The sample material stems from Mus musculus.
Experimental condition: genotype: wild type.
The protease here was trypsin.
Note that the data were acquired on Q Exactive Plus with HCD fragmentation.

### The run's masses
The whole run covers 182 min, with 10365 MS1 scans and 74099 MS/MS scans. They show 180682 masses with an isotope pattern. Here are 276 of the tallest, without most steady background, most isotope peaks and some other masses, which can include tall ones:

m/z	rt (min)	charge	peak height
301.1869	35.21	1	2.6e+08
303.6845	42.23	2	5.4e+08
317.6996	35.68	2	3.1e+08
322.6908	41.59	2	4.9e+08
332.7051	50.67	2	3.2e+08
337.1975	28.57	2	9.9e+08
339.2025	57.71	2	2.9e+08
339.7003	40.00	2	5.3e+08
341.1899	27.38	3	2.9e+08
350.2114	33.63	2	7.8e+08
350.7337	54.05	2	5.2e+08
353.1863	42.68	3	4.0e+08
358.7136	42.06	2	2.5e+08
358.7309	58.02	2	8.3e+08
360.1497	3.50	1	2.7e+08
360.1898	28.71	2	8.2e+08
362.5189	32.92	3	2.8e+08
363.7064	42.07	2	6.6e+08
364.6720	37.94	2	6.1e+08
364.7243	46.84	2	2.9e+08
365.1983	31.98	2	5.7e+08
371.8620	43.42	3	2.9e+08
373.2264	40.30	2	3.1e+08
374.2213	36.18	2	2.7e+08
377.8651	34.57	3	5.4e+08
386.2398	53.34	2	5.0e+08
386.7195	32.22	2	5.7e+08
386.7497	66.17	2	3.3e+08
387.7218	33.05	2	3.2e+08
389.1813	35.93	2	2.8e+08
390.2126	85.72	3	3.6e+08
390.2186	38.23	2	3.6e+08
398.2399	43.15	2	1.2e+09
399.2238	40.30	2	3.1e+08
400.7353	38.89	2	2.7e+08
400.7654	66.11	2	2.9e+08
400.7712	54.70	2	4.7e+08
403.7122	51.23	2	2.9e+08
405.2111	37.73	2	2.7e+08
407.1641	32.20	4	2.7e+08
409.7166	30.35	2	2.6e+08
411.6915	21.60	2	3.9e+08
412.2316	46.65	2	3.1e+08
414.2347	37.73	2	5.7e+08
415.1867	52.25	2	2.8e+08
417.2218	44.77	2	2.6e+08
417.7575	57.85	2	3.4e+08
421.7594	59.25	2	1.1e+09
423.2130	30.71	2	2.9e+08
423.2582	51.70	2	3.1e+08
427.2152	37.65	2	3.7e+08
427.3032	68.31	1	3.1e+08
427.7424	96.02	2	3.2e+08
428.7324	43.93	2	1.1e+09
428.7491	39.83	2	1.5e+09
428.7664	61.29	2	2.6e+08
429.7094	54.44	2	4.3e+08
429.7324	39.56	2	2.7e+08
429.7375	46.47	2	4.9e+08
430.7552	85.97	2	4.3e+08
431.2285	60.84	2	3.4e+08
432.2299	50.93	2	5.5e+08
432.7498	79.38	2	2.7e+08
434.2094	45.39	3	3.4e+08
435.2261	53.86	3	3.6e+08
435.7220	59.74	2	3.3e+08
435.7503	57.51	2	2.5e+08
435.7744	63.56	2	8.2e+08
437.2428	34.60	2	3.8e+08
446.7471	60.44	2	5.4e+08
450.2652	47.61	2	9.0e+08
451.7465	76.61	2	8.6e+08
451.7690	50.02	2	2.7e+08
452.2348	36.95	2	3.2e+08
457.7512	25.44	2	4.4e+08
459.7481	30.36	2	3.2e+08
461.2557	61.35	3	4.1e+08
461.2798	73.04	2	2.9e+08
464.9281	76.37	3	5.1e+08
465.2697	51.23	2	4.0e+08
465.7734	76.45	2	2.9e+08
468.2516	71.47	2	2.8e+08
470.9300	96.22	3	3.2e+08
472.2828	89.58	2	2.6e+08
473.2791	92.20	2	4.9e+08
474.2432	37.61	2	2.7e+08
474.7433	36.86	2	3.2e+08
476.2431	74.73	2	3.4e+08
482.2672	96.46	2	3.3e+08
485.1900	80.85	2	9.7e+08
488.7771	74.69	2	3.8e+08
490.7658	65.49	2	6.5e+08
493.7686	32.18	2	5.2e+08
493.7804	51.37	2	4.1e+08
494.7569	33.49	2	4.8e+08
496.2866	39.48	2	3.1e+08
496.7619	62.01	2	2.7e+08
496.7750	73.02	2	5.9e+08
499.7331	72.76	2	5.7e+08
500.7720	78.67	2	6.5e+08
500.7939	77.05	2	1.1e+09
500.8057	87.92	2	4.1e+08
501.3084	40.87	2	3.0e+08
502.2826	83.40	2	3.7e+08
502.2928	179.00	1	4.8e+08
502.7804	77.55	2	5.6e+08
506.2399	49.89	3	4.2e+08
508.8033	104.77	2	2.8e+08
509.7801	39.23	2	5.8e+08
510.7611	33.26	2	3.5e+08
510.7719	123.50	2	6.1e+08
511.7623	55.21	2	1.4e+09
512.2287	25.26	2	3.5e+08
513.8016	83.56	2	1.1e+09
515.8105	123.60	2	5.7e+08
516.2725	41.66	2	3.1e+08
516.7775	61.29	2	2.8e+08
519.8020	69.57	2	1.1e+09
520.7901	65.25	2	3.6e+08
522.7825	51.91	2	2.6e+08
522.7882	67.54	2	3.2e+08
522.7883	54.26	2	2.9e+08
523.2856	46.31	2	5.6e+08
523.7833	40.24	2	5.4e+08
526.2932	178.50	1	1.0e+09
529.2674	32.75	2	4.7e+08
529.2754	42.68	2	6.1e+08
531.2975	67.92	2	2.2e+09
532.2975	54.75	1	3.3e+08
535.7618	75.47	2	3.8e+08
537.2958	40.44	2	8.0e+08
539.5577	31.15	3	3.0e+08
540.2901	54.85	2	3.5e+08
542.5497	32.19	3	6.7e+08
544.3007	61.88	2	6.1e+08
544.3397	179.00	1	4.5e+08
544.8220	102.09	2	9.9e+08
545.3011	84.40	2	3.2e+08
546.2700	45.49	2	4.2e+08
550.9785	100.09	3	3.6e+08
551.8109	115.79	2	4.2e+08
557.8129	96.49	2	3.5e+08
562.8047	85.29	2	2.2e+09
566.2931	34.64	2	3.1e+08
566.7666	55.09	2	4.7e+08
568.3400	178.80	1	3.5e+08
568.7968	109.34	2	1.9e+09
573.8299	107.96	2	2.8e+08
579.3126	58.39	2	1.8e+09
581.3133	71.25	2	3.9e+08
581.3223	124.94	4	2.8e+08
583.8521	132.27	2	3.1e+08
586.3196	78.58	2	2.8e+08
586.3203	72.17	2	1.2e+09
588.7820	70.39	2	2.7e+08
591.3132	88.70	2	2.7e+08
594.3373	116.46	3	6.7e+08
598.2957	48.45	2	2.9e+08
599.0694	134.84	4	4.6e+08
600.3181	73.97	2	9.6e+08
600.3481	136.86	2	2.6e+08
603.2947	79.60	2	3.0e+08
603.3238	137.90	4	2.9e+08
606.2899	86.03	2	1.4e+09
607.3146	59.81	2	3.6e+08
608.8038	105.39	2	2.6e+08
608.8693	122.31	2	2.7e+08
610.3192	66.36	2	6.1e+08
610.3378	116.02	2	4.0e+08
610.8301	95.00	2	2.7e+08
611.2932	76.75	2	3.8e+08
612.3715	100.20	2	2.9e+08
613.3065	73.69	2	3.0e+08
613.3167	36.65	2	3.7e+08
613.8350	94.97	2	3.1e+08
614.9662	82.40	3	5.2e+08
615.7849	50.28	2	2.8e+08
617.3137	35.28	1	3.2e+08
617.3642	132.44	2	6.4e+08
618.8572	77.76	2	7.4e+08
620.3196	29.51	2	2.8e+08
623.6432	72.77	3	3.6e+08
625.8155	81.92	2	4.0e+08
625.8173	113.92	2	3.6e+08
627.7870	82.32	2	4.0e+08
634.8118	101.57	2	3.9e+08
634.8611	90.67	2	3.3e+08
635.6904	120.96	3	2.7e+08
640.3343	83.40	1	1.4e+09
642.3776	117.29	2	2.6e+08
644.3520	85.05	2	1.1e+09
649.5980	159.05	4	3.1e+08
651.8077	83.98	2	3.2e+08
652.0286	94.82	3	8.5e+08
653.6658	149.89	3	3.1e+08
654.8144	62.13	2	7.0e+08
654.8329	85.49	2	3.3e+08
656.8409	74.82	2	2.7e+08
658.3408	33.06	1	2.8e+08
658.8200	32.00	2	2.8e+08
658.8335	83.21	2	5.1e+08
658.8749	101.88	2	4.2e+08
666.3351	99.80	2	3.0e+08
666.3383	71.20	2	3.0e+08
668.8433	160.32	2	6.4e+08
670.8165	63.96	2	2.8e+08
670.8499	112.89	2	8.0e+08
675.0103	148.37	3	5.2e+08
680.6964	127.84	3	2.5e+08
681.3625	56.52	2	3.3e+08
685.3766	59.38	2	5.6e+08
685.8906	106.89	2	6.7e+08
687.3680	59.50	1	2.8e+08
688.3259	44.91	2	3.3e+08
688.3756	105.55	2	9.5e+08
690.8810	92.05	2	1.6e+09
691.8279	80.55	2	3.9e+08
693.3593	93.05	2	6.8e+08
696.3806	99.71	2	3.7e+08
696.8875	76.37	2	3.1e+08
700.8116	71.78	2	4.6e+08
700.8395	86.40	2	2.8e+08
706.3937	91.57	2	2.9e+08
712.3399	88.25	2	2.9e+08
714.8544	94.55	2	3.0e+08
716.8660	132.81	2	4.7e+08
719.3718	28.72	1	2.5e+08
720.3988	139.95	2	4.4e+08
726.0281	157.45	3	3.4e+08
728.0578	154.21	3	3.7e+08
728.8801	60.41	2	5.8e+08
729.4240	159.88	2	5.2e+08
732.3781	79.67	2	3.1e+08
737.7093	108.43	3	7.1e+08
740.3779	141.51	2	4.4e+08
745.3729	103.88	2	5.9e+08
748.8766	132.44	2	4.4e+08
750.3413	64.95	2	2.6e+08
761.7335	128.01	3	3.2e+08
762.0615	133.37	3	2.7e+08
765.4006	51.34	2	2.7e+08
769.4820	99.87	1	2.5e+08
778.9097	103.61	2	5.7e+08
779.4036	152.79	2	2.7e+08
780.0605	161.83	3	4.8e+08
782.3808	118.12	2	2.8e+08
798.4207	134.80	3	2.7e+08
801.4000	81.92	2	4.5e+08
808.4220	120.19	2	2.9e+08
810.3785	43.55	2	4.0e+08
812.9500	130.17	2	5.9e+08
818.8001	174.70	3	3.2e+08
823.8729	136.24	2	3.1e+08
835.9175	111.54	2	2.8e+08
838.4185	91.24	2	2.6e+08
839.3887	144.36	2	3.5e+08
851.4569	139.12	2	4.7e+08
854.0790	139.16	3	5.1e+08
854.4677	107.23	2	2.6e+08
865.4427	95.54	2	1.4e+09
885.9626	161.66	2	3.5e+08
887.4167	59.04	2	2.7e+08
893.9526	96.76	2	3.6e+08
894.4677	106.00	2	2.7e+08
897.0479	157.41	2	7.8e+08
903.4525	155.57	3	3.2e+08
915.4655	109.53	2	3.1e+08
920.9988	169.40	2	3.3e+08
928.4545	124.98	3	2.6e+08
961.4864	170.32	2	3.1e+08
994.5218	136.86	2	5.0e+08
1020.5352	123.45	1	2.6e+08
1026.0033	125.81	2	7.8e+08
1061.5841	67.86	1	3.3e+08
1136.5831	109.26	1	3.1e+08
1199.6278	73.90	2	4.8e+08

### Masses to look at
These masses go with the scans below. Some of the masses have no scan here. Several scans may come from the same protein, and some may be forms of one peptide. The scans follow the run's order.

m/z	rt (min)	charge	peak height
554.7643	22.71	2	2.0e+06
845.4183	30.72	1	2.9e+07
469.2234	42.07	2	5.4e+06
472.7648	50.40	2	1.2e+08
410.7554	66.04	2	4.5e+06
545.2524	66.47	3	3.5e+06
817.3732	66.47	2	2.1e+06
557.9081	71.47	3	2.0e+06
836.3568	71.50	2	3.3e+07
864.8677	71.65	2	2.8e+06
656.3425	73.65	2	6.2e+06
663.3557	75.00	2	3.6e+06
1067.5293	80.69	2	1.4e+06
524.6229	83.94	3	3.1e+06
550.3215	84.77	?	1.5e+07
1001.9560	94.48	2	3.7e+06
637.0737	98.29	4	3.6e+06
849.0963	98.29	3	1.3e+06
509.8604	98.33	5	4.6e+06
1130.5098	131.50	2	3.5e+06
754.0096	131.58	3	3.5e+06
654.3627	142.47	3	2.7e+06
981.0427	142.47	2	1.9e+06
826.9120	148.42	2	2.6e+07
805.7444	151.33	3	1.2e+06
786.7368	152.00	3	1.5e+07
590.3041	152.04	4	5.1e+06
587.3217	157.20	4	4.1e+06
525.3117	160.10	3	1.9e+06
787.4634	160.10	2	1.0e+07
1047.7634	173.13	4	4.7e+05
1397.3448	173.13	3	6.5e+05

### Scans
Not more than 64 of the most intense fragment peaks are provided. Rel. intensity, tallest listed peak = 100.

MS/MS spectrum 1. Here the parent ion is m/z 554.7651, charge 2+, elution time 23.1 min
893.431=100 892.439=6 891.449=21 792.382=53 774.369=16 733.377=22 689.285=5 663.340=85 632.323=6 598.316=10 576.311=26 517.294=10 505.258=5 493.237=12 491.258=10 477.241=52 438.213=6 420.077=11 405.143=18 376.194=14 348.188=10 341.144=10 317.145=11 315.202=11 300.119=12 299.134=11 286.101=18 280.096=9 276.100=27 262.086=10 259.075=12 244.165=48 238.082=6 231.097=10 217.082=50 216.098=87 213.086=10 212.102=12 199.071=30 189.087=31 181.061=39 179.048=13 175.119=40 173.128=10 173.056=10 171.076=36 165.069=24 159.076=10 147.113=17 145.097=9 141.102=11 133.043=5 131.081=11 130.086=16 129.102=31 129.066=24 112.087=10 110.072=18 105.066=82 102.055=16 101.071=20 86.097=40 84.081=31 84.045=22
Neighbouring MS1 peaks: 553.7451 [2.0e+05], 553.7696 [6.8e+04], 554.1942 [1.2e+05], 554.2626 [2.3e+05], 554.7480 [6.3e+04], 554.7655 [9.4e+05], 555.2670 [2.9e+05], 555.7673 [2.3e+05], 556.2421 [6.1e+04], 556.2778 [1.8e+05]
Assignments: 84.045: Imm-E-H2O; 101.071: Imm-Q; 102.055: Imm-E; 112.087: Imm-R-NH3; 175.119: y1; 199.071: b2-NH3; 216.098: b2; 299.134: b3-H2O; 300.119: b3-NH3; 317.145: b3; 376.194: y3; 438.213: y8-H2O++; 477.241: y4; 576.311: y5; 663.340: y6; 774.369: y7-H2O; 792.382: y7; 893.431: y8
Suggested sequence: SQTESVTSNR, firm
From: AP2-associated protein kinase 1 (Aak1, Q3UHJ0)

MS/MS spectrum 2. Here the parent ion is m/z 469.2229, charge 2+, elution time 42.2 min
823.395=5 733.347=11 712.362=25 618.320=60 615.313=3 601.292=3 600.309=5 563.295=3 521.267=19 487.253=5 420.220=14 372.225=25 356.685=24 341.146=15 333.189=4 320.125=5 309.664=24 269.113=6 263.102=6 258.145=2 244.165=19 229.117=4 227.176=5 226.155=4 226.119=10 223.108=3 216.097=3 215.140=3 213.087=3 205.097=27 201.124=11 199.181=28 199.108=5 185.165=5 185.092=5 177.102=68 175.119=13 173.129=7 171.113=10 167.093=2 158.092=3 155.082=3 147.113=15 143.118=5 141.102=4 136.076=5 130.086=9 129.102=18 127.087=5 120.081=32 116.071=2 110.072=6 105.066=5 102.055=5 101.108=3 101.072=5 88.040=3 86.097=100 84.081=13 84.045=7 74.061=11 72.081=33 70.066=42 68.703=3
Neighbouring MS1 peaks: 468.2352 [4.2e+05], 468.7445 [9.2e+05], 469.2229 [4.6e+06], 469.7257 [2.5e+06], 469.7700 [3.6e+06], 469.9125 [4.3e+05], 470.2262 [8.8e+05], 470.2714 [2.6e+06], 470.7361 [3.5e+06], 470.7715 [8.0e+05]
Assignments: 70.066: Imm-P; 74.061: Imm-T; 88.040: Imm-D; 120.081: Imm-F; 158.092: y1-NH3; 175.119: y1; 177.102: a2; 205.097: b2; 309.664: y6++; 320.125: b3; 333.189: y3; 420.220: y4; 521.267: y5; 600.309: y6-H2O; 601.292: y6-NH3; 618.320: y6; 733.347: y7
Suggested sequence: GFDPTSSAR, firm
From: NADH-ubiquinone oxidoreductase chain 3 (mt-Nd3, P03899)

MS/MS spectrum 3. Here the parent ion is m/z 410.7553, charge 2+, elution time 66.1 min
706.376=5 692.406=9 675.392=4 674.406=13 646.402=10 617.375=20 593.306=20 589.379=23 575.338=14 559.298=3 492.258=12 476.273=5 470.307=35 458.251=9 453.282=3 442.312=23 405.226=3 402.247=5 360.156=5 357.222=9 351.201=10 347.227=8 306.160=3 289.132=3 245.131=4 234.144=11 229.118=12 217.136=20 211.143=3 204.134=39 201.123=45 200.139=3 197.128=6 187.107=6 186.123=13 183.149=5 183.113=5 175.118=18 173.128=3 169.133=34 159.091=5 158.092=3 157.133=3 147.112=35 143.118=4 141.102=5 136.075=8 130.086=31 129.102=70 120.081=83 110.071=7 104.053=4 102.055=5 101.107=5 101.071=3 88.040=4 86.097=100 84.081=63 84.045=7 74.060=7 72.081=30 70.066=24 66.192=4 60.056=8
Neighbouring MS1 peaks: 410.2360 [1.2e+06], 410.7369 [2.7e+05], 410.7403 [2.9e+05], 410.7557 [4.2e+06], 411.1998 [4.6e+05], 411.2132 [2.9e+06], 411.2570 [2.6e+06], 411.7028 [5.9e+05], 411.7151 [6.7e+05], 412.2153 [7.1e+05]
Assignments: 84.081: Imm-K-NH3; 86.097: Imm-L/I; 101.107: Imm-K; 120.081: Imm-F; 129.102: y1-H2O; 130.086: y1-NH3; 147.112: y1; 186.123: y2-H2O; 187.107: y2-NH3; 204.134: y2; 351.201: y3; 357.222: b3; 442.312: a4; 453.282: b4-NH3; 470.307: b4; 589.379: a5; 617.375: b5
Suggested sequence: RLSIFGK, good
From: Inactive dipeptidyl peptidase 10 (Dpp10, Q6NXK7)

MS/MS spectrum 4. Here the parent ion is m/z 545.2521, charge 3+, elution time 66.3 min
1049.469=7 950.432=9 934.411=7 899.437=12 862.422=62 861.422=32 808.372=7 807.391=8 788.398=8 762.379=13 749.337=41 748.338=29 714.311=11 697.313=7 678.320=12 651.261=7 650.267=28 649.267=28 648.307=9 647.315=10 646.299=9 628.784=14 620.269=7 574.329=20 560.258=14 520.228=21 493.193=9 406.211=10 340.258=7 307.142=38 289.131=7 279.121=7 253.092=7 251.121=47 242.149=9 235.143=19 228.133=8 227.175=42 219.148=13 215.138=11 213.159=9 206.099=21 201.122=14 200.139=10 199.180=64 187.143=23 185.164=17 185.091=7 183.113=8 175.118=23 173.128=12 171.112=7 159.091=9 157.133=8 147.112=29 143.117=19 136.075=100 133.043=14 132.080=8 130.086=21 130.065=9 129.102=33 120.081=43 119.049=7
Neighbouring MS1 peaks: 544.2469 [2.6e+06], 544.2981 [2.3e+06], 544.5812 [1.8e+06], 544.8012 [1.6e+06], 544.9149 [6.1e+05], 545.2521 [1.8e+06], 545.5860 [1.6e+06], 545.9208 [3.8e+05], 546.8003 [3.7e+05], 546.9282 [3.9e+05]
Assignments: 120.081: Imm-F; 129.102: y1-H2O; 130.086: y1-NH3; 133.043: Imm-C(cam); 147.112: y1; 251.121: a2; 289.131: y2-H2O; 307.142: y2; 406.211: y3; 620.269: y10-NH3++; 628.784: y10++; 678.320: y11++; 762.379: y6; 899.437: y7
Suggested sequence: MFVNNEHDLQVC[+57.0215]K, firm
From: AP2-associated protein kinase 1 (Aak1, Q3UHJ0)

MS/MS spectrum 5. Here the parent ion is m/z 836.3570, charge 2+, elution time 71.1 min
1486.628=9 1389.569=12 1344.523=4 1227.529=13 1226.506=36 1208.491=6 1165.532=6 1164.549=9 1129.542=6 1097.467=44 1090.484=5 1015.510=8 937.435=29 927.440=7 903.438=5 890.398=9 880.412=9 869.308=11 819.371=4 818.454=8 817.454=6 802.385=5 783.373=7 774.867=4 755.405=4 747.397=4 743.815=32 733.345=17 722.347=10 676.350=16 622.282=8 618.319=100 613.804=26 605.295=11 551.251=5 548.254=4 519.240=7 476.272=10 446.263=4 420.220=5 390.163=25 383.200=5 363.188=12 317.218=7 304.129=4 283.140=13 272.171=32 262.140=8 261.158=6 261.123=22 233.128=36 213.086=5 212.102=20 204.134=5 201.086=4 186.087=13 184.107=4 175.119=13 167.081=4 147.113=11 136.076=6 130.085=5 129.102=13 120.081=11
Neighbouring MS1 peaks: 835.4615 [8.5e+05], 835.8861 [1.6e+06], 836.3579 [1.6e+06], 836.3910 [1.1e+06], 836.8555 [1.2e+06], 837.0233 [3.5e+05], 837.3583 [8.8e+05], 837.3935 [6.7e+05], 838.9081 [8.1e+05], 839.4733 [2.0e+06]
Relative to scan 2, this peptide measures about 734.27 Da heavier. The peaks in common include that scan's y1, y4, y6 and y7.
Assignments: 120.081: Imm-F; 136.076: Imm-Y; 175.119: y1; 184.107: internal NP-CO; 186.087: b2; 212.102: internal NP; 213.086: internal DP; 233.128: internal PY-CO; 261.123: internal PY; 283.140: b3; 390.163: internal PYE; 420.220: y4; 618.319: y6; 733.345: y7; 743.815: y13++; 880.412: y8; 937.435: y9; 1097.467: y10; 1208.491: y11-H2O; 1226.506: y11; 1389.569: y12; 1486.628: y13
Suggested sequence: ANPYEC[+57.0215]GFDPTSSAR, firm
From: NADH-ubiquinone oxidoreductase chain 3 (mt-Nd3, P03899)

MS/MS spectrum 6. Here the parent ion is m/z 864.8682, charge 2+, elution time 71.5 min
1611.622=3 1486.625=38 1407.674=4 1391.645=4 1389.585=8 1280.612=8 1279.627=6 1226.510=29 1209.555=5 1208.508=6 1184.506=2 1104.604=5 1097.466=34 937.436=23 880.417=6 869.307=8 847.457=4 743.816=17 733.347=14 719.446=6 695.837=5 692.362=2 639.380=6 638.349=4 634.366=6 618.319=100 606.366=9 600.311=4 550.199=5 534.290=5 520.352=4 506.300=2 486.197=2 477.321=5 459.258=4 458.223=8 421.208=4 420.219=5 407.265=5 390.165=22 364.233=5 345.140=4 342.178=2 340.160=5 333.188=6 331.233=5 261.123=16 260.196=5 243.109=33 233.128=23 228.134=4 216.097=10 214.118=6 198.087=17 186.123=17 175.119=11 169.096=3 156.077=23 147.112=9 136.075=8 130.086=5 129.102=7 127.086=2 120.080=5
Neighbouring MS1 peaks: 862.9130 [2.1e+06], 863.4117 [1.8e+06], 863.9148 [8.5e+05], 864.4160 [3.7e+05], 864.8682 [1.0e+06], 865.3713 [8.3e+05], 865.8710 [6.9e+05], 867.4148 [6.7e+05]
Relative to scan 5, the neutral mass is about 57.02 Da heavier. Shared peaks include scan 5's y7, y8, y9, y10, y11, y12, y13 and y13++. Moved by the same mass: scan 5's b2 to 243.109, b3 to 340.160.
Assignments: 120.080: Imm-F; 136.075: Imm-Y; 175.119: y1; 233.128: internal PY-CO; 243.109: b2; 261.123: internal PY; 333.188: y3; 340.160: b3; 390.165: internal PYE; 420.219: y4; 486.197: b4-NH3; 550.199: internal PYEC[+57.0215]; 600.311: y6-H2O; 618.319: y6; 733.347: y7; 743.816: y13++; 880.417: y8; 937.436: y9; 1097.466: y10; 1208.508: y11-H2O; 1226.510: y11; 1389.585: y12; 1486.625: y13
Suggested sequence: [+57.0215]-ANPYEC[+57.0215]GFDPTSSAR, fair
From: NADH-ubiquinone oxidoreductase chain 3 (mt-Nd3, P03899), if the peptide is right

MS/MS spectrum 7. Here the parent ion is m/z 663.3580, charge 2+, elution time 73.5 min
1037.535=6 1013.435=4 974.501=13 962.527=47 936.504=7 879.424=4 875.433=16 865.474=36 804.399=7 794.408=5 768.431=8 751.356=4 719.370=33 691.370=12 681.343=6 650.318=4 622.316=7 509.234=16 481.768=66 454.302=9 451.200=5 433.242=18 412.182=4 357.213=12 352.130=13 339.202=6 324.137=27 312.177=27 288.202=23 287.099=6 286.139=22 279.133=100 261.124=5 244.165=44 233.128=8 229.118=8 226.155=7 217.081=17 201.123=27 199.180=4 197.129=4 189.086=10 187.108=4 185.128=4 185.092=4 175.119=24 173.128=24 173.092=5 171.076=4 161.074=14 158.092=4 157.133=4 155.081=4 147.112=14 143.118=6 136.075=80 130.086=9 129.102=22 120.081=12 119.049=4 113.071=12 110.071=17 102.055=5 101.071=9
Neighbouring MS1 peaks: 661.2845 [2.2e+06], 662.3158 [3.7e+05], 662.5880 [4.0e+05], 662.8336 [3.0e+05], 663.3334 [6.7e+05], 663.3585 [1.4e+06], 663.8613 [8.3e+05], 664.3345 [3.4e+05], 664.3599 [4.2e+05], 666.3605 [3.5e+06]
Assignments: 101.071: Imm-Q; 102.055: Imm-E; 129.102: y1-H2O; 130.086: y1-NH3; 136.075: Imm-Y; 147.112: y1; 173.128: a2; 201.123: b2; 226.155: y2-H2O; 244.165: y2; 412.182: internal PGQE; 433.242: y8++; 454.302: y4; 481.768: y9++; 509.234: internal PPGQE; 622.316: internal PGQEPI; 865.474: y8; 962.527: y9
Suggested sequence: SLYPPGQEPIPK, firm
From: Transgelin-3 (Tagln3, Q9R1Q8)

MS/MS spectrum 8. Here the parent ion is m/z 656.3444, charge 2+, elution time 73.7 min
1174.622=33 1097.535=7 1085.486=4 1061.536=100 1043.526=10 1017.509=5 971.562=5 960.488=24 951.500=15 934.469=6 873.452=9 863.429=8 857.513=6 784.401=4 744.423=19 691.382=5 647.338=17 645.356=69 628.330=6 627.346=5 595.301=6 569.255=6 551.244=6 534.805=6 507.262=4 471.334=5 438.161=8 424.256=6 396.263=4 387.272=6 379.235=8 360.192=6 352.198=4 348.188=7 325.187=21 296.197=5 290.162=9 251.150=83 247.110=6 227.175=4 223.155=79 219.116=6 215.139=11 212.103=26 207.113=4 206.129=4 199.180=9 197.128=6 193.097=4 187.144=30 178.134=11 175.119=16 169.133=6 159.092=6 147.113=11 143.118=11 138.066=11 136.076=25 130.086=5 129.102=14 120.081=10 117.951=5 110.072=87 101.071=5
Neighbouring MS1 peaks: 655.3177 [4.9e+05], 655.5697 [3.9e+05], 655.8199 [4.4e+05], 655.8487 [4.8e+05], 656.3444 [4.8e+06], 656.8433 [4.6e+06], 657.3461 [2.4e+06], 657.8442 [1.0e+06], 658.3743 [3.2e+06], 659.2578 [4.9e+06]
Assignments: 110.072: Imm-H; 159.092: Imm-W; 175.119: y1; 187.144: internal LT-CO; 197.128: internal LT-H2O; 215.139: internal LT; 223.155: a2; 251.150: b2; 352.198: b3; 387.272: y3; 647.338: precursor-H2O++; 873.452: y7; 960.488: y8; 1043.526: y9-H2O; 1061.536: y9; 1174.622: y10
Suggested sequence: HLTSGNWEVIR, firm
From: Inactive dipeptidyl peptidase 10 (Dpp10, Q6NXK7)
Likely interfering peptide: EDPNLVPSISNK (2+, m/z 656.84): 147.113: y1; 348.188: y3; 569.255: b5; 645.356: y6; 744.423: y7; 857.513: y8

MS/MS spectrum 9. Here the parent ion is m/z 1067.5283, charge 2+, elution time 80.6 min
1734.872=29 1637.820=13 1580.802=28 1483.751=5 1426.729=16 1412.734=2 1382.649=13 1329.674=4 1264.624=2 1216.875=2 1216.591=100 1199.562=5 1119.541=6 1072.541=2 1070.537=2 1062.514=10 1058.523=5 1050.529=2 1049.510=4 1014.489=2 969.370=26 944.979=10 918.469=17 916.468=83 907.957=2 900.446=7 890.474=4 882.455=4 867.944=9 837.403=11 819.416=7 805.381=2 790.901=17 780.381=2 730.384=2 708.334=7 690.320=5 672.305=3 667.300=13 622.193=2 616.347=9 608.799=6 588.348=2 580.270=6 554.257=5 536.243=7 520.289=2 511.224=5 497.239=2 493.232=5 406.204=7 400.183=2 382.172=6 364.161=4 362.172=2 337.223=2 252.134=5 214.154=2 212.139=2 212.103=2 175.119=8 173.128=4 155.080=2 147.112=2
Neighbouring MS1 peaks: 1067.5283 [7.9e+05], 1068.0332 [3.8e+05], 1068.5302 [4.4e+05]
Assignments: 155.080: internal GP; 175.119: y1; 212.103: internal GGP; 252.134: internal GPP; 382.172: b5-H2O; 400.183: b5; 406.204: y4; 493.232: y5; 497.239: b6; 536.243: b7-H2O; 554.257: b7; 580.270: y6; 608.799: y13++; 667.300: y7; 690.320: b9-H2O; 708.334: b9; 780.381: y8; 790.901: y17++; 805.381: b10; 819.416: y18++; 837.403: y9; 867.944: y19++; 890.474: a11; 907.957: y20-NH3++; 916.468: y20++; 918.469: b11; 944.979: y21++; 1058.523: precursor-H2O++; 1062.514: y11; 1072.541: b13; 1119.541: y12; 1199.562: y13-NH3; 1216.591: y13; 1329.674: y14; 1426.729: y15; 1483.751: y16; 1580.802: y17; 1637.820: y18; 1734.872: y19
Suggested sequence: STGGPPGPGPLPGPQGLSSSSGSR, firm
From: Arf-GAP with GTPase, ANK repeat and PH domain-containing protein 2 (Agap2, Q3UHD9)

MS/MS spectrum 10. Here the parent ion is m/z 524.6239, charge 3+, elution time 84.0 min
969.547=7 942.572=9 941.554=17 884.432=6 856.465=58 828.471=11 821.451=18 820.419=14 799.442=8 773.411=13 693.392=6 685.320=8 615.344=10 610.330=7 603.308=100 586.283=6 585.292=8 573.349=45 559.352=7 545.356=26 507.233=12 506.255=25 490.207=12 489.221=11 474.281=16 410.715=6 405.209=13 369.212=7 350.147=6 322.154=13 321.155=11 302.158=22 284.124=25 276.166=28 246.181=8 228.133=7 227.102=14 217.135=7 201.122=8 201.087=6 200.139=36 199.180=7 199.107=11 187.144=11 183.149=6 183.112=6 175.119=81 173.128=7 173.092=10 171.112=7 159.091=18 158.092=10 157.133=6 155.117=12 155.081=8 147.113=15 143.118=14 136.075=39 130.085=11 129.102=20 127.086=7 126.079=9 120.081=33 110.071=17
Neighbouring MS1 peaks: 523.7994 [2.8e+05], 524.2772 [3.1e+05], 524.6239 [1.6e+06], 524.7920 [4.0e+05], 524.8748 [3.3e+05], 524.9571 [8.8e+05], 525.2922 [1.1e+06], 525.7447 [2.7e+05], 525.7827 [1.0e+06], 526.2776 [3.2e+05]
Assignments: 120.081: Imm-F; 143.118: internal VA-CO; 158.092: y1-NH3; 171.112: internal VA; 175.119: y1; 199.107: internal PT; 227.102: internal PE; 276.166: y2; 284.124: internal PEG; 302.158: y5++; 369.212: internal GIPT; 405.209: y3; 474.281: b4; 506.255: y4; 545.356: a5; 573.349: b5; 585.292: y5-H2O; 586.283: y5-NH3; 603.308: y5; 773.411: y7; 799.442: b7; 828.471: a8; 856.465: b8; 941.554: a9; 969.547: b9
Suggested sequence: RFVAVPEGIPTETR, firm
From: Leucine-rich repeat and immunoglobulin-like domain-containing nogo receptor-interacting protein 1 (Lingo1, Q9D1T0)

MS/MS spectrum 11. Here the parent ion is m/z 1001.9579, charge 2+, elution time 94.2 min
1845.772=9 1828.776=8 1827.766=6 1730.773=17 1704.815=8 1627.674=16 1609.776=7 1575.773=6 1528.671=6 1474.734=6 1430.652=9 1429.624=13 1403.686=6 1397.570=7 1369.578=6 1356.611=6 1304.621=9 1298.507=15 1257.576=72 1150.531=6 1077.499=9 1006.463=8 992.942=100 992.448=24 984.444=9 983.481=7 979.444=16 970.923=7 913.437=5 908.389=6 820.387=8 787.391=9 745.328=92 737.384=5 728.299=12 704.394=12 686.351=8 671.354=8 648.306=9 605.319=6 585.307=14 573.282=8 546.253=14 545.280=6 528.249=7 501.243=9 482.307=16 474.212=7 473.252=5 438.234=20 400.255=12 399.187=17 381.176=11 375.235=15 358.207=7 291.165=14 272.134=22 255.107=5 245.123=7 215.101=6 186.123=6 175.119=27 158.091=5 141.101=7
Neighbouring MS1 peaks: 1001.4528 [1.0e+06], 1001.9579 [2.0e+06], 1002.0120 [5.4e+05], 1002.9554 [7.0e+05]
Assignments: 158.091: y1-NH3; 175.119: y1; 245.123: y2-NH3; 255.107: b2-NH3; 272.134: b2; 358.207: y3-NH3; 375.235: y3; 474.212: b4; 573.282: b5; 605.319: y5; 704.394: y6; 728.299: b7-NH3; 745.328: b7; 908.389: b8; 992.448: precursor-H2O++; 992.942: precursor-NH3++; 1077.499: y9-NH3; 1257.576: y10; 1298.507: b11; 1369.578: a12; 1397.570: b12; 1429.624: y12; 1528.671: y13; 1627.674: b14; 1730.773: y15; 1827.766: b16; 1828.776: y16-NH3; 1845.772: y16
Suggested sequence: RDAMVGN[+0.9840]YTC[+57.0215]EVTELSR at M+1, good
From: Leukocyte surface antigen CD47 (Cd47, Q61735)

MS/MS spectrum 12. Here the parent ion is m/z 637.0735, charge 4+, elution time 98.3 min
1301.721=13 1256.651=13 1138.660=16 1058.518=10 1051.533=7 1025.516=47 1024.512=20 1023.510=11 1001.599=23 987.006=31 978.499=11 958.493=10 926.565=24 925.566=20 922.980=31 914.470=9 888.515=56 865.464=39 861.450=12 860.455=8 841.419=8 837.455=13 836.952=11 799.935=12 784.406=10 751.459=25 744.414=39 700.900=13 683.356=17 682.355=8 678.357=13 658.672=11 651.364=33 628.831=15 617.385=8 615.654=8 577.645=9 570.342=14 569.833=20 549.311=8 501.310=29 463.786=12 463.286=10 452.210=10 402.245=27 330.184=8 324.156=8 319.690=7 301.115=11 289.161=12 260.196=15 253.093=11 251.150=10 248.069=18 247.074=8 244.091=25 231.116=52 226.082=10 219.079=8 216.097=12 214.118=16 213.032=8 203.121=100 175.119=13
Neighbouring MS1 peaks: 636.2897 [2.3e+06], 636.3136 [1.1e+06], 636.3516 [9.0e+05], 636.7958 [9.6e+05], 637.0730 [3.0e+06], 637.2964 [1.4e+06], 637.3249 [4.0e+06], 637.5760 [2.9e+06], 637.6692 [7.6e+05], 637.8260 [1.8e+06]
Assignments: 175.119: y1; 203.121: a2; 214.118: internal VN; 216.097: internal QS; 226.082: internal NE-H2O; 231.116: b2; 244.091: internal NE; 251.150: internal HI; 289.161: y3; 301.115: internal NEG; 319.690: y6++; 330.184: b3; 402.245: y4; 501.310: y5; 569.833: y10++; 615.654: y17+++; 651.364: y11++; 700.900: y12++; 744.414: y13++; 751.459: y7; 799.935: y14-NH3++; 836.952: y15++; 837.455: y15++ isotope; 865.464: y16++; 888.515: y8; 914.470: y17-NH3++; 922.980: y17++; 958.493: y18++; 978.499: y19-NH3++; 987.006: y19++; 1001.599: y9; 1051.533: y20++; 1138.660: y10; 1301.721: y11
Suggested sequence: MVVNEGADGGQSVYHIHLHVLGGR, firm
From: Adenosine 5'-monophosphoramidase HINT1 (Hint1, P70349)

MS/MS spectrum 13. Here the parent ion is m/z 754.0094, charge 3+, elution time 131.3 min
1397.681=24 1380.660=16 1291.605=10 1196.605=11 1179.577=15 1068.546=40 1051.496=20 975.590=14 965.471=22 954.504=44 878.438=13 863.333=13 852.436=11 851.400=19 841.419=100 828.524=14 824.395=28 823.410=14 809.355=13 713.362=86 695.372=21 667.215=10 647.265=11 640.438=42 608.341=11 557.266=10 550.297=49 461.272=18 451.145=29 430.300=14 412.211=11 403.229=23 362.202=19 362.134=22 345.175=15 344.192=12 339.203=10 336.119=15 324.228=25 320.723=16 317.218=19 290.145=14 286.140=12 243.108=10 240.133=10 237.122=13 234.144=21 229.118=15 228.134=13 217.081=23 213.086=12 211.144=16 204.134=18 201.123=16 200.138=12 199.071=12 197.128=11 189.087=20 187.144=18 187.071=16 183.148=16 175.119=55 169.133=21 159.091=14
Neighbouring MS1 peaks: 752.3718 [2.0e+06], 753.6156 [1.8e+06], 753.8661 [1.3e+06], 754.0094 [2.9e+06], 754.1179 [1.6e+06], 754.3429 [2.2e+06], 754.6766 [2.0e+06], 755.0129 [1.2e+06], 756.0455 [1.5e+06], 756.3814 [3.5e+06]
Assignments: 169.133: internal PV-CO; 175.119: y1; 189.087: a2; 197.128: internal PV; 199.071: b2-H2O; 200.138: internal NI-CO; 201.123: internal LD-CO; 213.086: internal DP; 217.081: b2; 228.134: internal NI; 229.118: internal LD; 243.108: internal NQ; 290.145: y2; 336.119: internal YGD; 362.134: b3-H2O; 403.229: y3; 412.211: y6-H2O++; 451.145: internal YGDD; 550.297: y4; 667.215: b6; 713.362: y5; 823.410: y6-H2O; 824.395: y6-NH3; 841.419: y6; 863.333: b8; 954.504: y7; 1068.546: y8; 1179.577: y9-NH3; 1196.605: y9; 1380.660: y11-NH3; 1397.681: y11
Suggested sequence: DTYGDDPVSNQNIQYFLDR, firm
From: [Pyruvate dehydrogenase (acetyl-transferring)] kinase isozyme 2, mitochondrial (Pdk2, Q9JK42)

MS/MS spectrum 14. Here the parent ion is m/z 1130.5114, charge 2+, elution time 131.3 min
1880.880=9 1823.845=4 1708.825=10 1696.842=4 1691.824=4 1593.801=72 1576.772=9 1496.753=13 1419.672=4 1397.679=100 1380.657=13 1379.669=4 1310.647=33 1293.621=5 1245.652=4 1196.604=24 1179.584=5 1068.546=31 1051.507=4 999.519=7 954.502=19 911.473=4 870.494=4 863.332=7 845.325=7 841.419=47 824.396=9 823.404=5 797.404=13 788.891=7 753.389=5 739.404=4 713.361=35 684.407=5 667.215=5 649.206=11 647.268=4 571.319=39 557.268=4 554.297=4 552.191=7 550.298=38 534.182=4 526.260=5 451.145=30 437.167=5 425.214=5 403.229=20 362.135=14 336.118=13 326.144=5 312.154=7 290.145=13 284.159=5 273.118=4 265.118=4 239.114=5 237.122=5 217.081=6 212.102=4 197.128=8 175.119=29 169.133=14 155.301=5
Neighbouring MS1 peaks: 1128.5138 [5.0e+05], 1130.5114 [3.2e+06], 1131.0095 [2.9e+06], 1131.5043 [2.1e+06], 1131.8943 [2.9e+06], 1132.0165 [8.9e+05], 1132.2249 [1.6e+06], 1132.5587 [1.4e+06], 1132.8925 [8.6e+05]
The same neutral mass as scan 13, in a different charge state and at about the same time. The peaks in common include scan 13's y3, y4, y5, y6, y7, y8, y9 and y11.
Assignments: 169.133: internal PV-CO; 175.119: y1; 197.128: internal PV; 217.081: b2; 237.122: internal TY-CO; 265.118: internal TY; 273.118: y2-NH3; 284.159: internal PVS; 290.145: y2; 312.154: internal DPV; 336.118: internal YGD; 362.135: b3-H2O; 403.229: y3; 437.167: b4; 451.145: internal YGDD; 526.260: internal PVSNQ; 534.182: b5-H2O; 550.298: y4; 552.191: b5; 649.206: b6-H2O; 667.215: b6; 713.361: y5; 788.891: y13-NH3++; 797.404: y13++; 823.404: y6-H2O; 824.396: y6-NH3; 841.419: y6; 845.325: b8-H2O; 863.332: b8; 954.502: y7; 1068.546: y8; 1179.584: y9-NH3; 1196.604: y9; 1293.621: y10-NH3; 1310.647: y10; 1379.669: y11-H2O; 1380.657: y11-NH3; 1397.679: y11; 1496.753: y12; 1576.772: y13-NH3; 1593.801: y13; 1708.825: y14; 1823.845: y15; 1880.880: y16
Suggested sequence: DTYGDDPVSNQNIQYFLDR, firm
From: [Pyruvate dehydrogenase (acetyl-transferring)] kinase isozyme 2, mitochondrial (Pdk2, Q9JK42)

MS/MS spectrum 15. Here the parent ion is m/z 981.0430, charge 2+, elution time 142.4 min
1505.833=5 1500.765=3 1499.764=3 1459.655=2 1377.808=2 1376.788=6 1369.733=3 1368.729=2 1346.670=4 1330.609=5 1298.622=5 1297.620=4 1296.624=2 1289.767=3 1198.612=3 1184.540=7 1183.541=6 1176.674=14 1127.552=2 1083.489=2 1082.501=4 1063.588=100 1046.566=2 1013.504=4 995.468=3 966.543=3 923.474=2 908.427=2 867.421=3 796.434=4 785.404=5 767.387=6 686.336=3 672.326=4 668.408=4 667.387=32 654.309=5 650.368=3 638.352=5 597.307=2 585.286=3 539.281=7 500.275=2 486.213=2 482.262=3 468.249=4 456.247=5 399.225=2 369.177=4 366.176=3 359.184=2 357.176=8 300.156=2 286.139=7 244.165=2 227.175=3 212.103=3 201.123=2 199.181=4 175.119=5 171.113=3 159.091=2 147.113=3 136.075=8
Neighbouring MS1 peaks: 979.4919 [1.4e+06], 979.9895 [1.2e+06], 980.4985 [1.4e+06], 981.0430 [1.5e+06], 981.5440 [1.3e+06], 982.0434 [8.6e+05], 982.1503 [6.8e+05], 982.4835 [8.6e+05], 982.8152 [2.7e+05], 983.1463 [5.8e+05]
Assignments: 171.113: internal VA; 175.119: y1; 199.181: internal LI-CO; 201.123: internal SL; 227.175: internal LI; 286.139: b3; 300.156: internal AVE; 357.176: b4; 399.225: internal VAVE; 456.247: b5; 585.286: b6; 650.368: y6-NH3; 654.309: b7-H2O; 667.387: y6; 672.326: b7; 767.387: b8-H2O; 785.404: b8; 796.434: y7; 966.543: y9; 1046.566: y10-NH3; 1063.588: y10; 1176.674: y11; 1289.767: y12; 1376.788: y13; 1505.833: y14
Suggested sequence: ADVAVESLIPGLEPPVAQR, firm
From: AP2-associated protein kinase 1 (Aak1, Q3UHJ0)

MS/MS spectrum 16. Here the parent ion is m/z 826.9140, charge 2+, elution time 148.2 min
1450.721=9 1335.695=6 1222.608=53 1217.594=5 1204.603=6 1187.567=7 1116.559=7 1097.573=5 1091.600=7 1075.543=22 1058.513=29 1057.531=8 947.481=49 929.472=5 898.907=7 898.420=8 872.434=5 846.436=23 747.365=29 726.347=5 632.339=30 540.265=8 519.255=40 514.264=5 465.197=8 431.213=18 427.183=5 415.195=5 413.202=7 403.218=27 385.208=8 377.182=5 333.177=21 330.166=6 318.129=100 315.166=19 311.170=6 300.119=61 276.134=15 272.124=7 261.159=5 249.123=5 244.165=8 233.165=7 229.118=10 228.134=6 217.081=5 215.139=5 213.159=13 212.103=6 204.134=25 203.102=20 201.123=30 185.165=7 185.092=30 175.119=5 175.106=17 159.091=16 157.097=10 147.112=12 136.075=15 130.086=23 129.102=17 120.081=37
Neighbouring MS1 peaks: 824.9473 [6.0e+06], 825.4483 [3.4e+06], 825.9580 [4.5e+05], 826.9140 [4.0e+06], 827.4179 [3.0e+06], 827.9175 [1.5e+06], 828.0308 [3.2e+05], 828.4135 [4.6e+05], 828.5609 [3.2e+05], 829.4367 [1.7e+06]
Assignments: 120.081: Imm-F; 129.102: y1-H2O; 130.086: y1-NH3; 147.112: y1; 159.091: Imm-W; 175.106: a2; 185.092: b2-H2O; 201.123: internal TV; 203.102: b2; 204.134: y2; 217.081: internal TD; 229.118: internal DI; 233.165: internal IF-CO; 261.159: internal IF; 276.134: internal FQ; 300.119: b3-H2O; 315.166: y3-H2O; 318.129: b3; 330.166: internal TDI; 333.177: y3; 377.182: internal FQT; 403.218: a4; 413.202: b4-H2O; 415.195: internal DLW; 431.213: b4; 514.264: internal VDLW; 519.255: y4; 632.339: y5; 747.365: y6; 846.436: y7; 929.472: y8-H2O; 947.481: y8; 1057.531: y9-H2O; 1058.513: y9-NH3; 1075.543: y9; 1116.559: b10-H2O; 1204.603: y10-H2O; 1222.608: y10; 1335.695: y11; 1450.721: y12
Suggested sequence: TTDIFQTVDLWEGK, firm
From: Transgelin-3 (Tagln3, Q9R1Q8) (or a close relative)

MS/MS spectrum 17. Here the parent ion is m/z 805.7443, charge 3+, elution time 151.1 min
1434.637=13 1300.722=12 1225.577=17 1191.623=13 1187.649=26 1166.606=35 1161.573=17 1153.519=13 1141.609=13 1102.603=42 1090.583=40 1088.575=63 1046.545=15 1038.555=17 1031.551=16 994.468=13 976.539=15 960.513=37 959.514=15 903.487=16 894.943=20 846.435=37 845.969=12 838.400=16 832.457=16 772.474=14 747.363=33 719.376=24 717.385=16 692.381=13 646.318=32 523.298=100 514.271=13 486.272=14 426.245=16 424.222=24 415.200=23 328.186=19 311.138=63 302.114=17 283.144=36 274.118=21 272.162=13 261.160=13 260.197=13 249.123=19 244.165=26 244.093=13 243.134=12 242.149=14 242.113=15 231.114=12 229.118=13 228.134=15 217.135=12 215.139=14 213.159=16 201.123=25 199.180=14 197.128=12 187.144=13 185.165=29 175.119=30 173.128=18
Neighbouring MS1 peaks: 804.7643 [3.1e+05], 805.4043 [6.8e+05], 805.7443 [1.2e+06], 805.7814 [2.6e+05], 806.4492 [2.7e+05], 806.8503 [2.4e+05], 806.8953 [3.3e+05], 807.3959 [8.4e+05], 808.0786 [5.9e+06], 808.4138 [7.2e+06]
Assignments: 175.119: y1; 185.165: a2; 213.159: b2; 328.186: b3; 415.200: y7-NH3++; 426.245: y4; 486.272: a4; 514.271: b4; 523.298: y5; 717.385: y6; 838.400: y14++; 846.435: y7; 894.943: y15++; 959.514: y8; 1141.609: b9; 1434.637: y12
Suggested sequence: LVDWIILQC[+57.0215]AEDIEH[+57.0215]PPPGR, good
From: Transgelin-3 (Tagln3, Q9R1Q8)

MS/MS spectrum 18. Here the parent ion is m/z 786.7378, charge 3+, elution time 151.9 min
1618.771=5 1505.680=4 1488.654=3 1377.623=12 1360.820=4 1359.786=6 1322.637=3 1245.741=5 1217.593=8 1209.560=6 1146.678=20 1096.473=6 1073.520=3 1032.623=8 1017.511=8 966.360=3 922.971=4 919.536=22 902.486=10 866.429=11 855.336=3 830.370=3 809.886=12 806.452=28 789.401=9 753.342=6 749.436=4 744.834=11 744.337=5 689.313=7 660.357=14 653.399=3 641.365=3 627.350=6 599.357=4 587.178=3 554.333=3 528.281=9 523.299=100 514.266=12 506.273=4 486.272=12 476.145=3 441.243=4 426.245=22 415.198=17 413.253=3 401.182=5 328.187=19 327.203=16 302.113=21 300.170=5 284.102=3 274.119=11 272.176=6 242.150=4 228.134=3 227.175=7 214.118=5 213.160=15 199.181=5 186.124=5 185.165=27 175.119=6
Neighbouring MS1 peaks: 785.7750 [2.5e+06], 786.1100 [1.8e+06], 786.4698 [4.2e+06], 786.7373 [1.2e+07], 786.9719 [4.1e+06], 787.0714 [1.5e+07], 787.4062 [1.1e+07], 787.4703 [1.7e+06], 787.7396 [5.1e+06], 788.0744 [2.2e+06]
Against scan 17, this peptide measures about 57.02 Da lighter. The peaks in common include that scan's b2, b3, b4, y1, y4 and y5. Shifted by that mass, divided by the ion's charge: that scan's y6 to 660.357, y7 to 789.401, y8 to 902.486, y12 to 1377.623, y14++ to 809.886.
Assignments: 175.119: y1; 185.165: a2; 199.181: internal II-CO; 213.160: b2; 227.175: internal II; 242.150: internal LQ; 272.176: internal WI-CO; 274.119: internal DW-CO; 300.170: internal WI; 302.113: internal DW; 328.187: b3; 401.182: internal VDW; 413.253: internal WII; 415.198: internal DWI; 426.245: y4; 476.145: internal C[+57.0215]AED; 486.272: a4; 506.273: y5-NH3; 514.266: b4; 523.299: y5; 528.281: internal DWII; 599.357: a5; 627.350: b5; 660.357: y6; 689.313: y12++; 744.337: y13-H2O++; 744.834: y13-NH3++; 753.342: y13++; 789.401: y7; 809.886: y14++; 866.429: y15++; 902.486: y8; 922.971: y16++; 1017.511: y9; 1073.520: y18++; 1217.593: y11; 1377.623: y12; 1488.654: y13-NH3; 1505.680: y13; 1618.771: y14
Suggested sequence: LVDWIILQC[+57.0215]AEDIEHPPPGR, firm
From: Transgelin-3 (Tagln3, Q9R1Q8)

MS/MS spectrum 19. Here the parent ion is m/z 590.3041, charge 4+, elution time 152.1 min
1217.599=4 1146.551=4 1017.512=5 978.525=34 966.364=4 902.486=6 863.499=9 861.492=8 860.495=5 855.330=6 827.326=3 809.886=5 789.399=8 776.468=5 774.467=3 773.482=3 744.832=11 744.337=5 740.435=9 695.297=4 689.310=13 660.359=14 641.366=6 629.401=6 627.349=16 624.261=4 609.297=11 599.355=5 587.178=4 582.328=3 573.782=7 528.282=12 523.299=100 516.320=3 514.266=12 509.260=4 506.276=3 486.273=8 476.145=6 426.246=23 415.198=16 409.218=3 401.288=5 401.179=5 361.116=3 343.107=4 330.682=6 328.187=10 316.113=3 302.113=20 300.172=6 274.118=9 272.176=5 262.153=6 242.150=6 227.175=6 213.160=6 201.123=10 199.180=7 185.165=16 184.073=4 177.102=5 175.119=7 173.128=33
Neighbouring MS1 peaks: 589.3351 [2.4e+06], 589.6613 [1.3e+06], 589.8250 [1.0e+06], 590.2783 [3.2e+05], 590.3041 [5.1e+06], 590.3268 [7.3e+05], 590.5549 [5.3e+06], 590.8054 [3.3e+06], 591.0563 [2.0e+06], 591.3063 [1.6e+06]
Same neutral mass as scan 18, in a different charge state and at about the same time. Recurring here: that scan's y5, y6, y7, y8, y9, y11, y12++ and y14++.
Assignments: 175.119: y1; 185.165: a2; 199.180: internal II-CO; 213.160: b2; 227.175: internal II; 242.150: internal LQ; 262.153: y5++; 272.176: internal WI-CO; 274.118: internal DW-CO; 300.172: internal WI; 302.113: internal DW; 316.113: internal AED; 328.187: b3; 330.682: y6++; 343.107: internal C[+57.0215]AE-H2O; 361.116: internal C[+57.0215]AE; 401.179: internal VDW; 409.218: y4-NH3; 415.198: internal DWI; 426.246: y4; 476.145: internal C[+57.0215]AED; 486.273: a4; 506.276: y5-NH3; 509.260: y9++; 514.266: b4; 523.299: y5; 528.282: internal DWII; 573.782: y10++; 599.355: a5; 609.297: y11++; 627.349: b5; 660.359: y6; 689.310: y12++; 740.435: b6; 744.337: y13-H2O++; 744.832: y13-NH3++; 789.399: y7; 809.886: y14++; 902.486: y8; 1017.512: y9; 1146.551: y10; 1217.599: y11
Suggested sequence: LVDWIILQC[+57.0215]AEDIEHPPPGR, firm
From: Transgelin-3 (Tagln3, Q9R1Q8)

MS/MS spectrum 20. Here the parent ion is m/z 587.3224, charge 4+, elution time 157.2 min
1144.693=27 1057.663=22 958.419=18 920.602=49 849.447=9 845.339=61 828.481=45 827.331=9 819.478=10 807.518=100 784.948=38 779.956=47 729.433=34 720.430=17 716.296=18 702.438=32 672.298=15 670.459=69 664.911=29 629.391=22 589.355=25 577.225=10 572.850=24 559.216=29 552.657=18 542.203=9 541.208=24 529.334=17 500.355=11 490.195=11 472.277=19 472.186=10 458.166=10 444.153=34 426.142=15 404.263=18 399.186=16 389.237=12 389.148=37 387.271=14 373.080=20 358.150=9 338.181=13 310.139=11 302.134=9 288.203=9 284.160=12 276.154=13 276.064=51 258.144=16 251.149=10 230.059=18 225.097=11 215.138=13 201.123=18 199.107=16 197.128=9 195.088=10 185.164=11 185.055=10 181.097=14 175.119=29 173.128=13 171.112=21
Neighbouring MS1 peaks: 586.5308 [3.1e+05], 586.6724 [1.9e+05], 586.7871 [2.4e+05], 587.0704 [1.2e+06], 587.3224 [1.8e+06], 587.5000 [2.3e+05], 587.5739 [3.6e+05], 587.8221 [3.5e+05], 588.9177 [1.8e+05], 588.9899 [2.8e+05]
Assignments: 171.112: internal GL; 173.128: internal SI-CO; 175.119: y1; 181.097: internal PT-H2O; 195.088: internal HG; 197.128: internal LT-H2O; 199.107: internal PT; 201.123: internal SI; 215.138: internal LT; 225.097: internal SH; 251.149: internal HL; 276.064: b2; 288.203: y2; 302.134: internal TEA; 338.181: internal LSH; 387.271: y3; 389.148: b3; 399.186: internal PTEA; 404.263: y7++; 472.186: b4-H2O; 490.195: b4; 500.355: y4; 529.334: y9++; 552.657: y15+++; 559.216: b5-H2O; 572.850: y10++; 577.225: b5; 629.391: y11++; 664.911: y12++; 670.459: y6; 672.298: b6-H2O; 720.430: y13-H2O++; 729.433: y13++; 779.956: y14++; 807.518: y7; 819.478: y15-H2O++; 828.481: y15++; 920.602: y8; 1057.663: y9; 1144.693: y10
Suggested sequence: C[+57.0215]N[+0.9840]LTSIPTEALSHLHGLIVLR at M+1, good
From: Leucine-rich repeat and immunoglobulin-like domain-containing nogo receptor-interacting protein 1 (Lingo1, Q9D1T0)

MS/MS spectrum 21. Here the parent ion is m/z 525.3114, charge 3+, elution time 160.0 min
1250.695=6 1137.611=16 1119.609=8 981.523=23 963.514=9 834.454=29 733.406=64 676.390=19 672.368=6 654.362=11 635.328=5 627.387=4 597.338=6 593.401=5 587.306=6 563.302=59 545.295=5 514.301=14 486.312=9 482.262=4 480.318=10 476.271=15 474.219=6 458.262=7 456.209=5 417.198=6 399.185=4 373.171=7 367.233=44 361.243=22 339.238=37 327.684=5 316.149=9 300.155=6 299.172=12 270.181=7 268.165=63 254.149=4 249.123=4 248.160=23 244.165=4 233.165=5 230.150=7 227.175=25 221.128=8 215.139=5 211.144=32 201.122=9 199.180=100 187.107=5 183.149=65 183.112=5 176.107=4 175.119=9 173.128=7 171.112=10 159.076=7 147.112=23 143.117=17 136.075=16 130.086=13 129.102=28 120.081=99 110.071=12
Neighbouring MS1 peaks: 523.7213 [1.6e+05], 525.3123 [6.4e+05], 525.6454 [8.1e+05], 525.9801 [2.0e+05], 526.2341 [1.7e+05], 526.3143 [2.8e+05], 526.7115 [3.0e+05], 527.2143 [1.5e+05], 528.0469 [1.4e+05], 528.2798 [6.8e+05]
Assignments: 120.081: Imm-F; 129.102: y1-H2O; 130.086: y1-NH3; 143.117: internal LG-CO; 147.112: y1; 159.076: internal TG; 171.112: internal LG; 173.128: internal LS-CO; 183.112: internal LS-H2O; 183.149: internal IP-CO; 199.180: a2; 201.122: internal LS; 211.144: internal IP; 215.139: internal LT; 221.128: internal FT-CO; 227.175: b2; 230.150: y2-H2O; 248.160: y2; 249.123: internal FT; 268.165: internal PLG; 270.181: internal LGV; 316.149: internal LSN[+0.9840]; 361.243: y3; 367.233: internal PLGV; 373.171: internal GLSN[+0.9840]; 417.198: internal SN[+0.9840]LT; 458.262: y4-H2O; 476.271: y4; 482.262: y9-H2O++; 514.301: internal PLGVF; 545.295: y5-H2O; 563.302: y5; 593.401: b6; 676.390: y6; 733.406: y7; 834.454: y8; 963.514: y9-H2O; 981.523: y9; 1119.609: y11-H2O; 1137.611: y11; 1250.695: y12
Suggested sequence: LIPLGVFTGLSN[+0.9840]LTK, firm
From: Leucine-rich repeat and immunoglobulin-like domain-containing nogo receptor-interacting protein 1 (Lingo1, Q9D1T0)

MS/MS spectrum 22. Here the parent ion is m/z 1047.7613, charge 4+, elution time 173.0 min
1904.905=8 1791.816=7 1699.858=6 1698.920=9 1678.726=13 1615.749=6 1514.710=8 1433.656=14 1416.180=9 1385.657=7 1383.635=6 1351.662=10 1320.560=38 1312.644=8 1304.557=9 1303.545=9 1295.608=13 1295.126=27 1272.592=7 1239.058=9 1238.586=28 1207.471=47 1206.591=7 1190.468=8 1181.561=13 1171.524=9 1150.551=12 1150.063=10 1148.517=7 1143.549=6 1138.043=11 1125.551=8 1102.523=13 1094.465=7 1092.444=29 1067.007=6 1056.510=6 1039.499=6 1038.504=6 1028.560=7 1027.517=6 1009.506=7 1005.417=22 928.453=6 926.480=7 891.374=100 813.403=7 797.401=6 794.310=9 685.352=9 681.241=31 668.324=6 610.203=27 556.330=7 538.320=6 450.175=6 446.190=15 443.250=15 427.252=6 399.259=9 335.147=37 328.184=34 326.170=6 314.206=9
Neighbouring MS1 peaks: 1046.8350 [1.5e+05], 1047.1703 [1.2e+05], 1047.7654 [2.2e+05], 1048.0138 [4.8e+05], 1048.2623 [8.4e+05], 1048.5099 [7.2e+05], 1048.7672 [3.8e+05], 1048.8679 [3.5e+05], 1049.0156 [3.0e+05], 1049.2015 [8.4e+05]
Assignments: 328.184: b3; 335.147: y2; 399.259: a4; 427.252: b4; 446.190: y7++; 450.175: y3; 610.203: y4; 668.324: b7-NH3; 681.241: y5; 685.352: b7; 813.403: b8; 891.374: y7; 926.480: b9; 1005.417: y8; 1092.444: y9; 1150.063: b22++; 1206.591: b23++; 1207.471: y10; 1303.545: y11-NH3; 1304.557: y11-NH3 isotope; 1312.644: b25-H2O++; 1320.560: y11; 1433.656: y12
Suggested sequence: VLN[+0.9840]VSGNQLTTLEESAFHSVGNLETLILDSNPLAC[+57.0215]DC[+57.0215]R, good
From: Leucine-rich repeat and immunoglobulin-like domain-containing nogo receptor-interacting protein 1 (Lingo1, Q9D1T0)

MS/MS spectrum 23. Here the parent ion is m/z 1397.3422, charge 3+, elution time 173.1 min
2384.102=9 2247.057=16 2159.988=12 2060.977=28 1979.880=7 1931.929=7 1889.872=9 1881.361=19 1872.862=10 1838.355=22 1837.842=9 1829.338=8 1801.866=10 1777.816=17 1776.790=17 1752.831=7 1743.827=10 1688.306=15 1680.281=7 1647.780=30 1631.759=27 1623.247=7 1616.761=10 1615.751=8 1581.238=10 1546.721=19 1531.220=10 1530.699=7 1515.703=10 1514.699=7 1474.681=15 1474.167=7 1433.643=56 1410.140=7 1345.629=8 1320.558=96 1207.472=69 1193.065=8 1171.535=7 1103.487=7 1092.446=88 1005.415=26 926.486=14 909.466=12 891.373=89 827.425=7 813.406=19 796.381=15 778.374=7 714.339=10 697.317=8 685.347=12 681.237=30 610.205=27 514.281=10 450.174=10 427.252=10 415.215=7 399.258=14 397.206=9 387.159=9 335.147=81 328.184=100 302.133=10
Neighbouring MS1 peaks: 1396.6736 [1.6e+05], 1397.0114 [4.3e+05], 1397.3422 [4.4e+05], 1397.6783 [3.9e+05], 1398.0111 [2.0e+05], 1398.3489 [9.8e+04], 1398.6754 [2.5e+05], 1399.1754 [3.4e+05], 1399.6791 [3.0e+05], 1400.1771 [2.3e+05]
Assignments: 302.133: internal N[+0.9840]VS; 328.184: b3; 335.147: y2; 387.159: internal SGNQ; 399.258: a4; 415.215: internal LN[+0.9840]VS; 427.252: b4; 450.174: y3; 514.281: b5; 610.205: y4; 681.237: y5; 685.347: b7; 796.381: b8-NH3; 813.406: b8; 891.373: y7; 909.466: b9-NH3; 926.486: b9; 1005.415: y8; 1092.446: y9; 1207.472: y10; 1320.558: y11; 1433.643: y12; 1474.167: y26++; 1474.681: y26++ isotope; 1530.699: y27++; 1546.721: y13; 1581.238: y28++; 1623.247: y29-NH3++; 1631.759: y29++; 1647.780: y14; 1688.306: y30++; 1743.827: y31-NH3++; 1776.790: y15; 1829.338: y33-NH3++; 1837.842: y33++; 1838.355: y33++ isotope; 1872.862: y16-NH3; 1881.361: y34++; 1889.872: y16; 2060.977: y18; 2247.057: y20; 2384.102: y21
Suggested sequence: VLN[+0.9840]VSGNQLTTLEESAFHSVGNLETLILDSNPLAC[+57.0215]DC[+57.0215]R at M+2, good
From: Leucine-rich repeat and immunoglobulin-like domain-containing nogo receptor-interacting protein 1 (Lingo1, Q9D1T0)

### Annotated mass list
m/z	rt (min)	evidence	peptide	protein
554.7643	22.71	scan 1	SQTESVTSNR	Aak1
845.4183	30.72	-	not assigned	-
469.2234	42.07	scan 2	GFDPTSSAR	mt-Nd3
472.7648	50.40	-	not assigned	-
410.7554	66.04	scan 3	RLSIFGK	Dpp10
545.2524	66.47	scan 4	MFVNNEHDLQVC[+57.0215]K	Aak1
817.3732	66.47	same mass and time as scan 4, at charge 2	MFVNNEHDLQVC[+57.0215]K	Aak1
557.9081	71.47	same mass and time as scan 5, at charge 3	ANPYEC[+57.0215]GFDPTSSAR	mt-Nd3
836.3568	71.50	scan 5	ANPYEC[+57.0215]GFDPTSSAR	mt-Nd3
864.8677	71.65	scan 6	[+57.0215]-ANPYEC[+57.0215]GFDPTSSAR (uncertain)	mt-Nd3, if the peptide is right
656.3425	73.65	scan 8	HLTSGNWEVIR	Dpp10
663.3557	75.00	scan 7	SLYPPGQEPIPK	Tagln3
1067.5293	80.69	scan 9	STGGPPGPGPLPGPQGLSSSSGSR	Agap2
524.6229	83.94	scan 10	RFVAVPEGIPTETR	Lingo1
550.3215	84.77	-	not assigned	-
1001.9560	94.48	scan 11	RDAMVGN[+0.9840]YTC[+57.0215]EVTELSR at M+1	Cd47
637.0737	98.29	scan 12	MVVNEGADGGQSVYHIHLHVLGGR	Hint1
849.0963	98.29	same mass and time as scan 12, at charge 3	MVVNEGADGGQSVYHIHLHVLGGR	Hint1
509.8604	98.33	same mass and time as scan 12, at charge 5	MVVNEGADGGQSVYHIHLHVLGGR	Hint1
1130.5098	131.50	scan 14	DTYGDDPVSNQNIQYFLDR	Pdk2
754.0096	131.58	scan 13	DTYGDDPVSNQNIQYFLDR	Pdk2
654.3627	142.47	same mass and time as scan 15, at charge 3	ADVAVESLIPGLEPPVAQR	Aak1
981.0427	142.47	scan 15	ADVAVESLIPGLEPPVAQR	Aak1
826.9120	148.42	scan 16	TTDIFQTVDLWEGK	Tagln3 (or a close relative)
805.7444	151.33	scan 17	LVDWIILQC[+57.0215]AEDIEH[+57.0215]PPPGR	Tagln3
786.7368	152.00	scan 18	LVDWIILQC[+57.0215]AEDIEHPPPGR	Tagln3
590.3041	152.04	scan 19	LVDWIILQC[+57.0215]AEDIEHPPPGR	Tagln3
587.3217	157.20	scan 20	C[+57.0215]N[+0.9840]LTSIPTEALSHLHGLIVLR at M+1	Lingo1
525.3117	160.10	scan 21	LIPLGVFTGLSN[+0.9840]LTK	Lingo1
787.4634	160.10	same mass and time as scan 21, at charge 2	LIPLGVFTGLSN[+0.9840]LTK	Lingo1
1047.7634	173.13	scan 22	VLN[+0.9840]VSGNQLTTLEESAFHSVGNLETLILDSNPLAC[+57.0215]DC[+57.0215]R	Lingo1
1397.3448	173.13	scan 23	VLN[+0.9840]VSGNQLTTLEESAFHSVGNLETLILDSNPLAC[+57.0215]DC[+57.0215]R at M+2	Lingo1

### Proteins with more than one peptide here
- Scans 1, 4 and 15: 3 peptides of AP2-associated protein kinase 1 (Aak1, Q3UHJ0). These scans cover residues 76-88, 823-841 and 844-853 of its 959 residues.
- Scans 2 and 5: 2 peptides of NADH-ubiquinone oxidoreductase chain 3 (mt-Nd3, P03899). These scans cover residues 34-48 of its 115 residues. Scan 6 may belong here too.
- Scans 3 and 8: 2 peptides of Inactive dipeptidyl peptidase 10 (Dpp10, Q6NXK7). These scans cover residues 418-428 and 645-651 of its 797 residues.
- Scans 7, 16, 17, 18 and 19: 3 peptides of Transgelin-3 (Tagln3, Q9R1Q8). These scans cover residues 30-49, 68-79 and 107-120 of its 199 residues. 1 of the peptides could also come from a close relative.
- Scans 10, 20, 21, 22 and 23: 4 peptides of Leucine-rich repeat and immunoglobulin-like domain-containing nogo receptor-interacting protein 1 (Lingo1, Q9D1T0). These scans cover residues 55-68, 127-141, 195-215 and 333-370 of its 614 residues.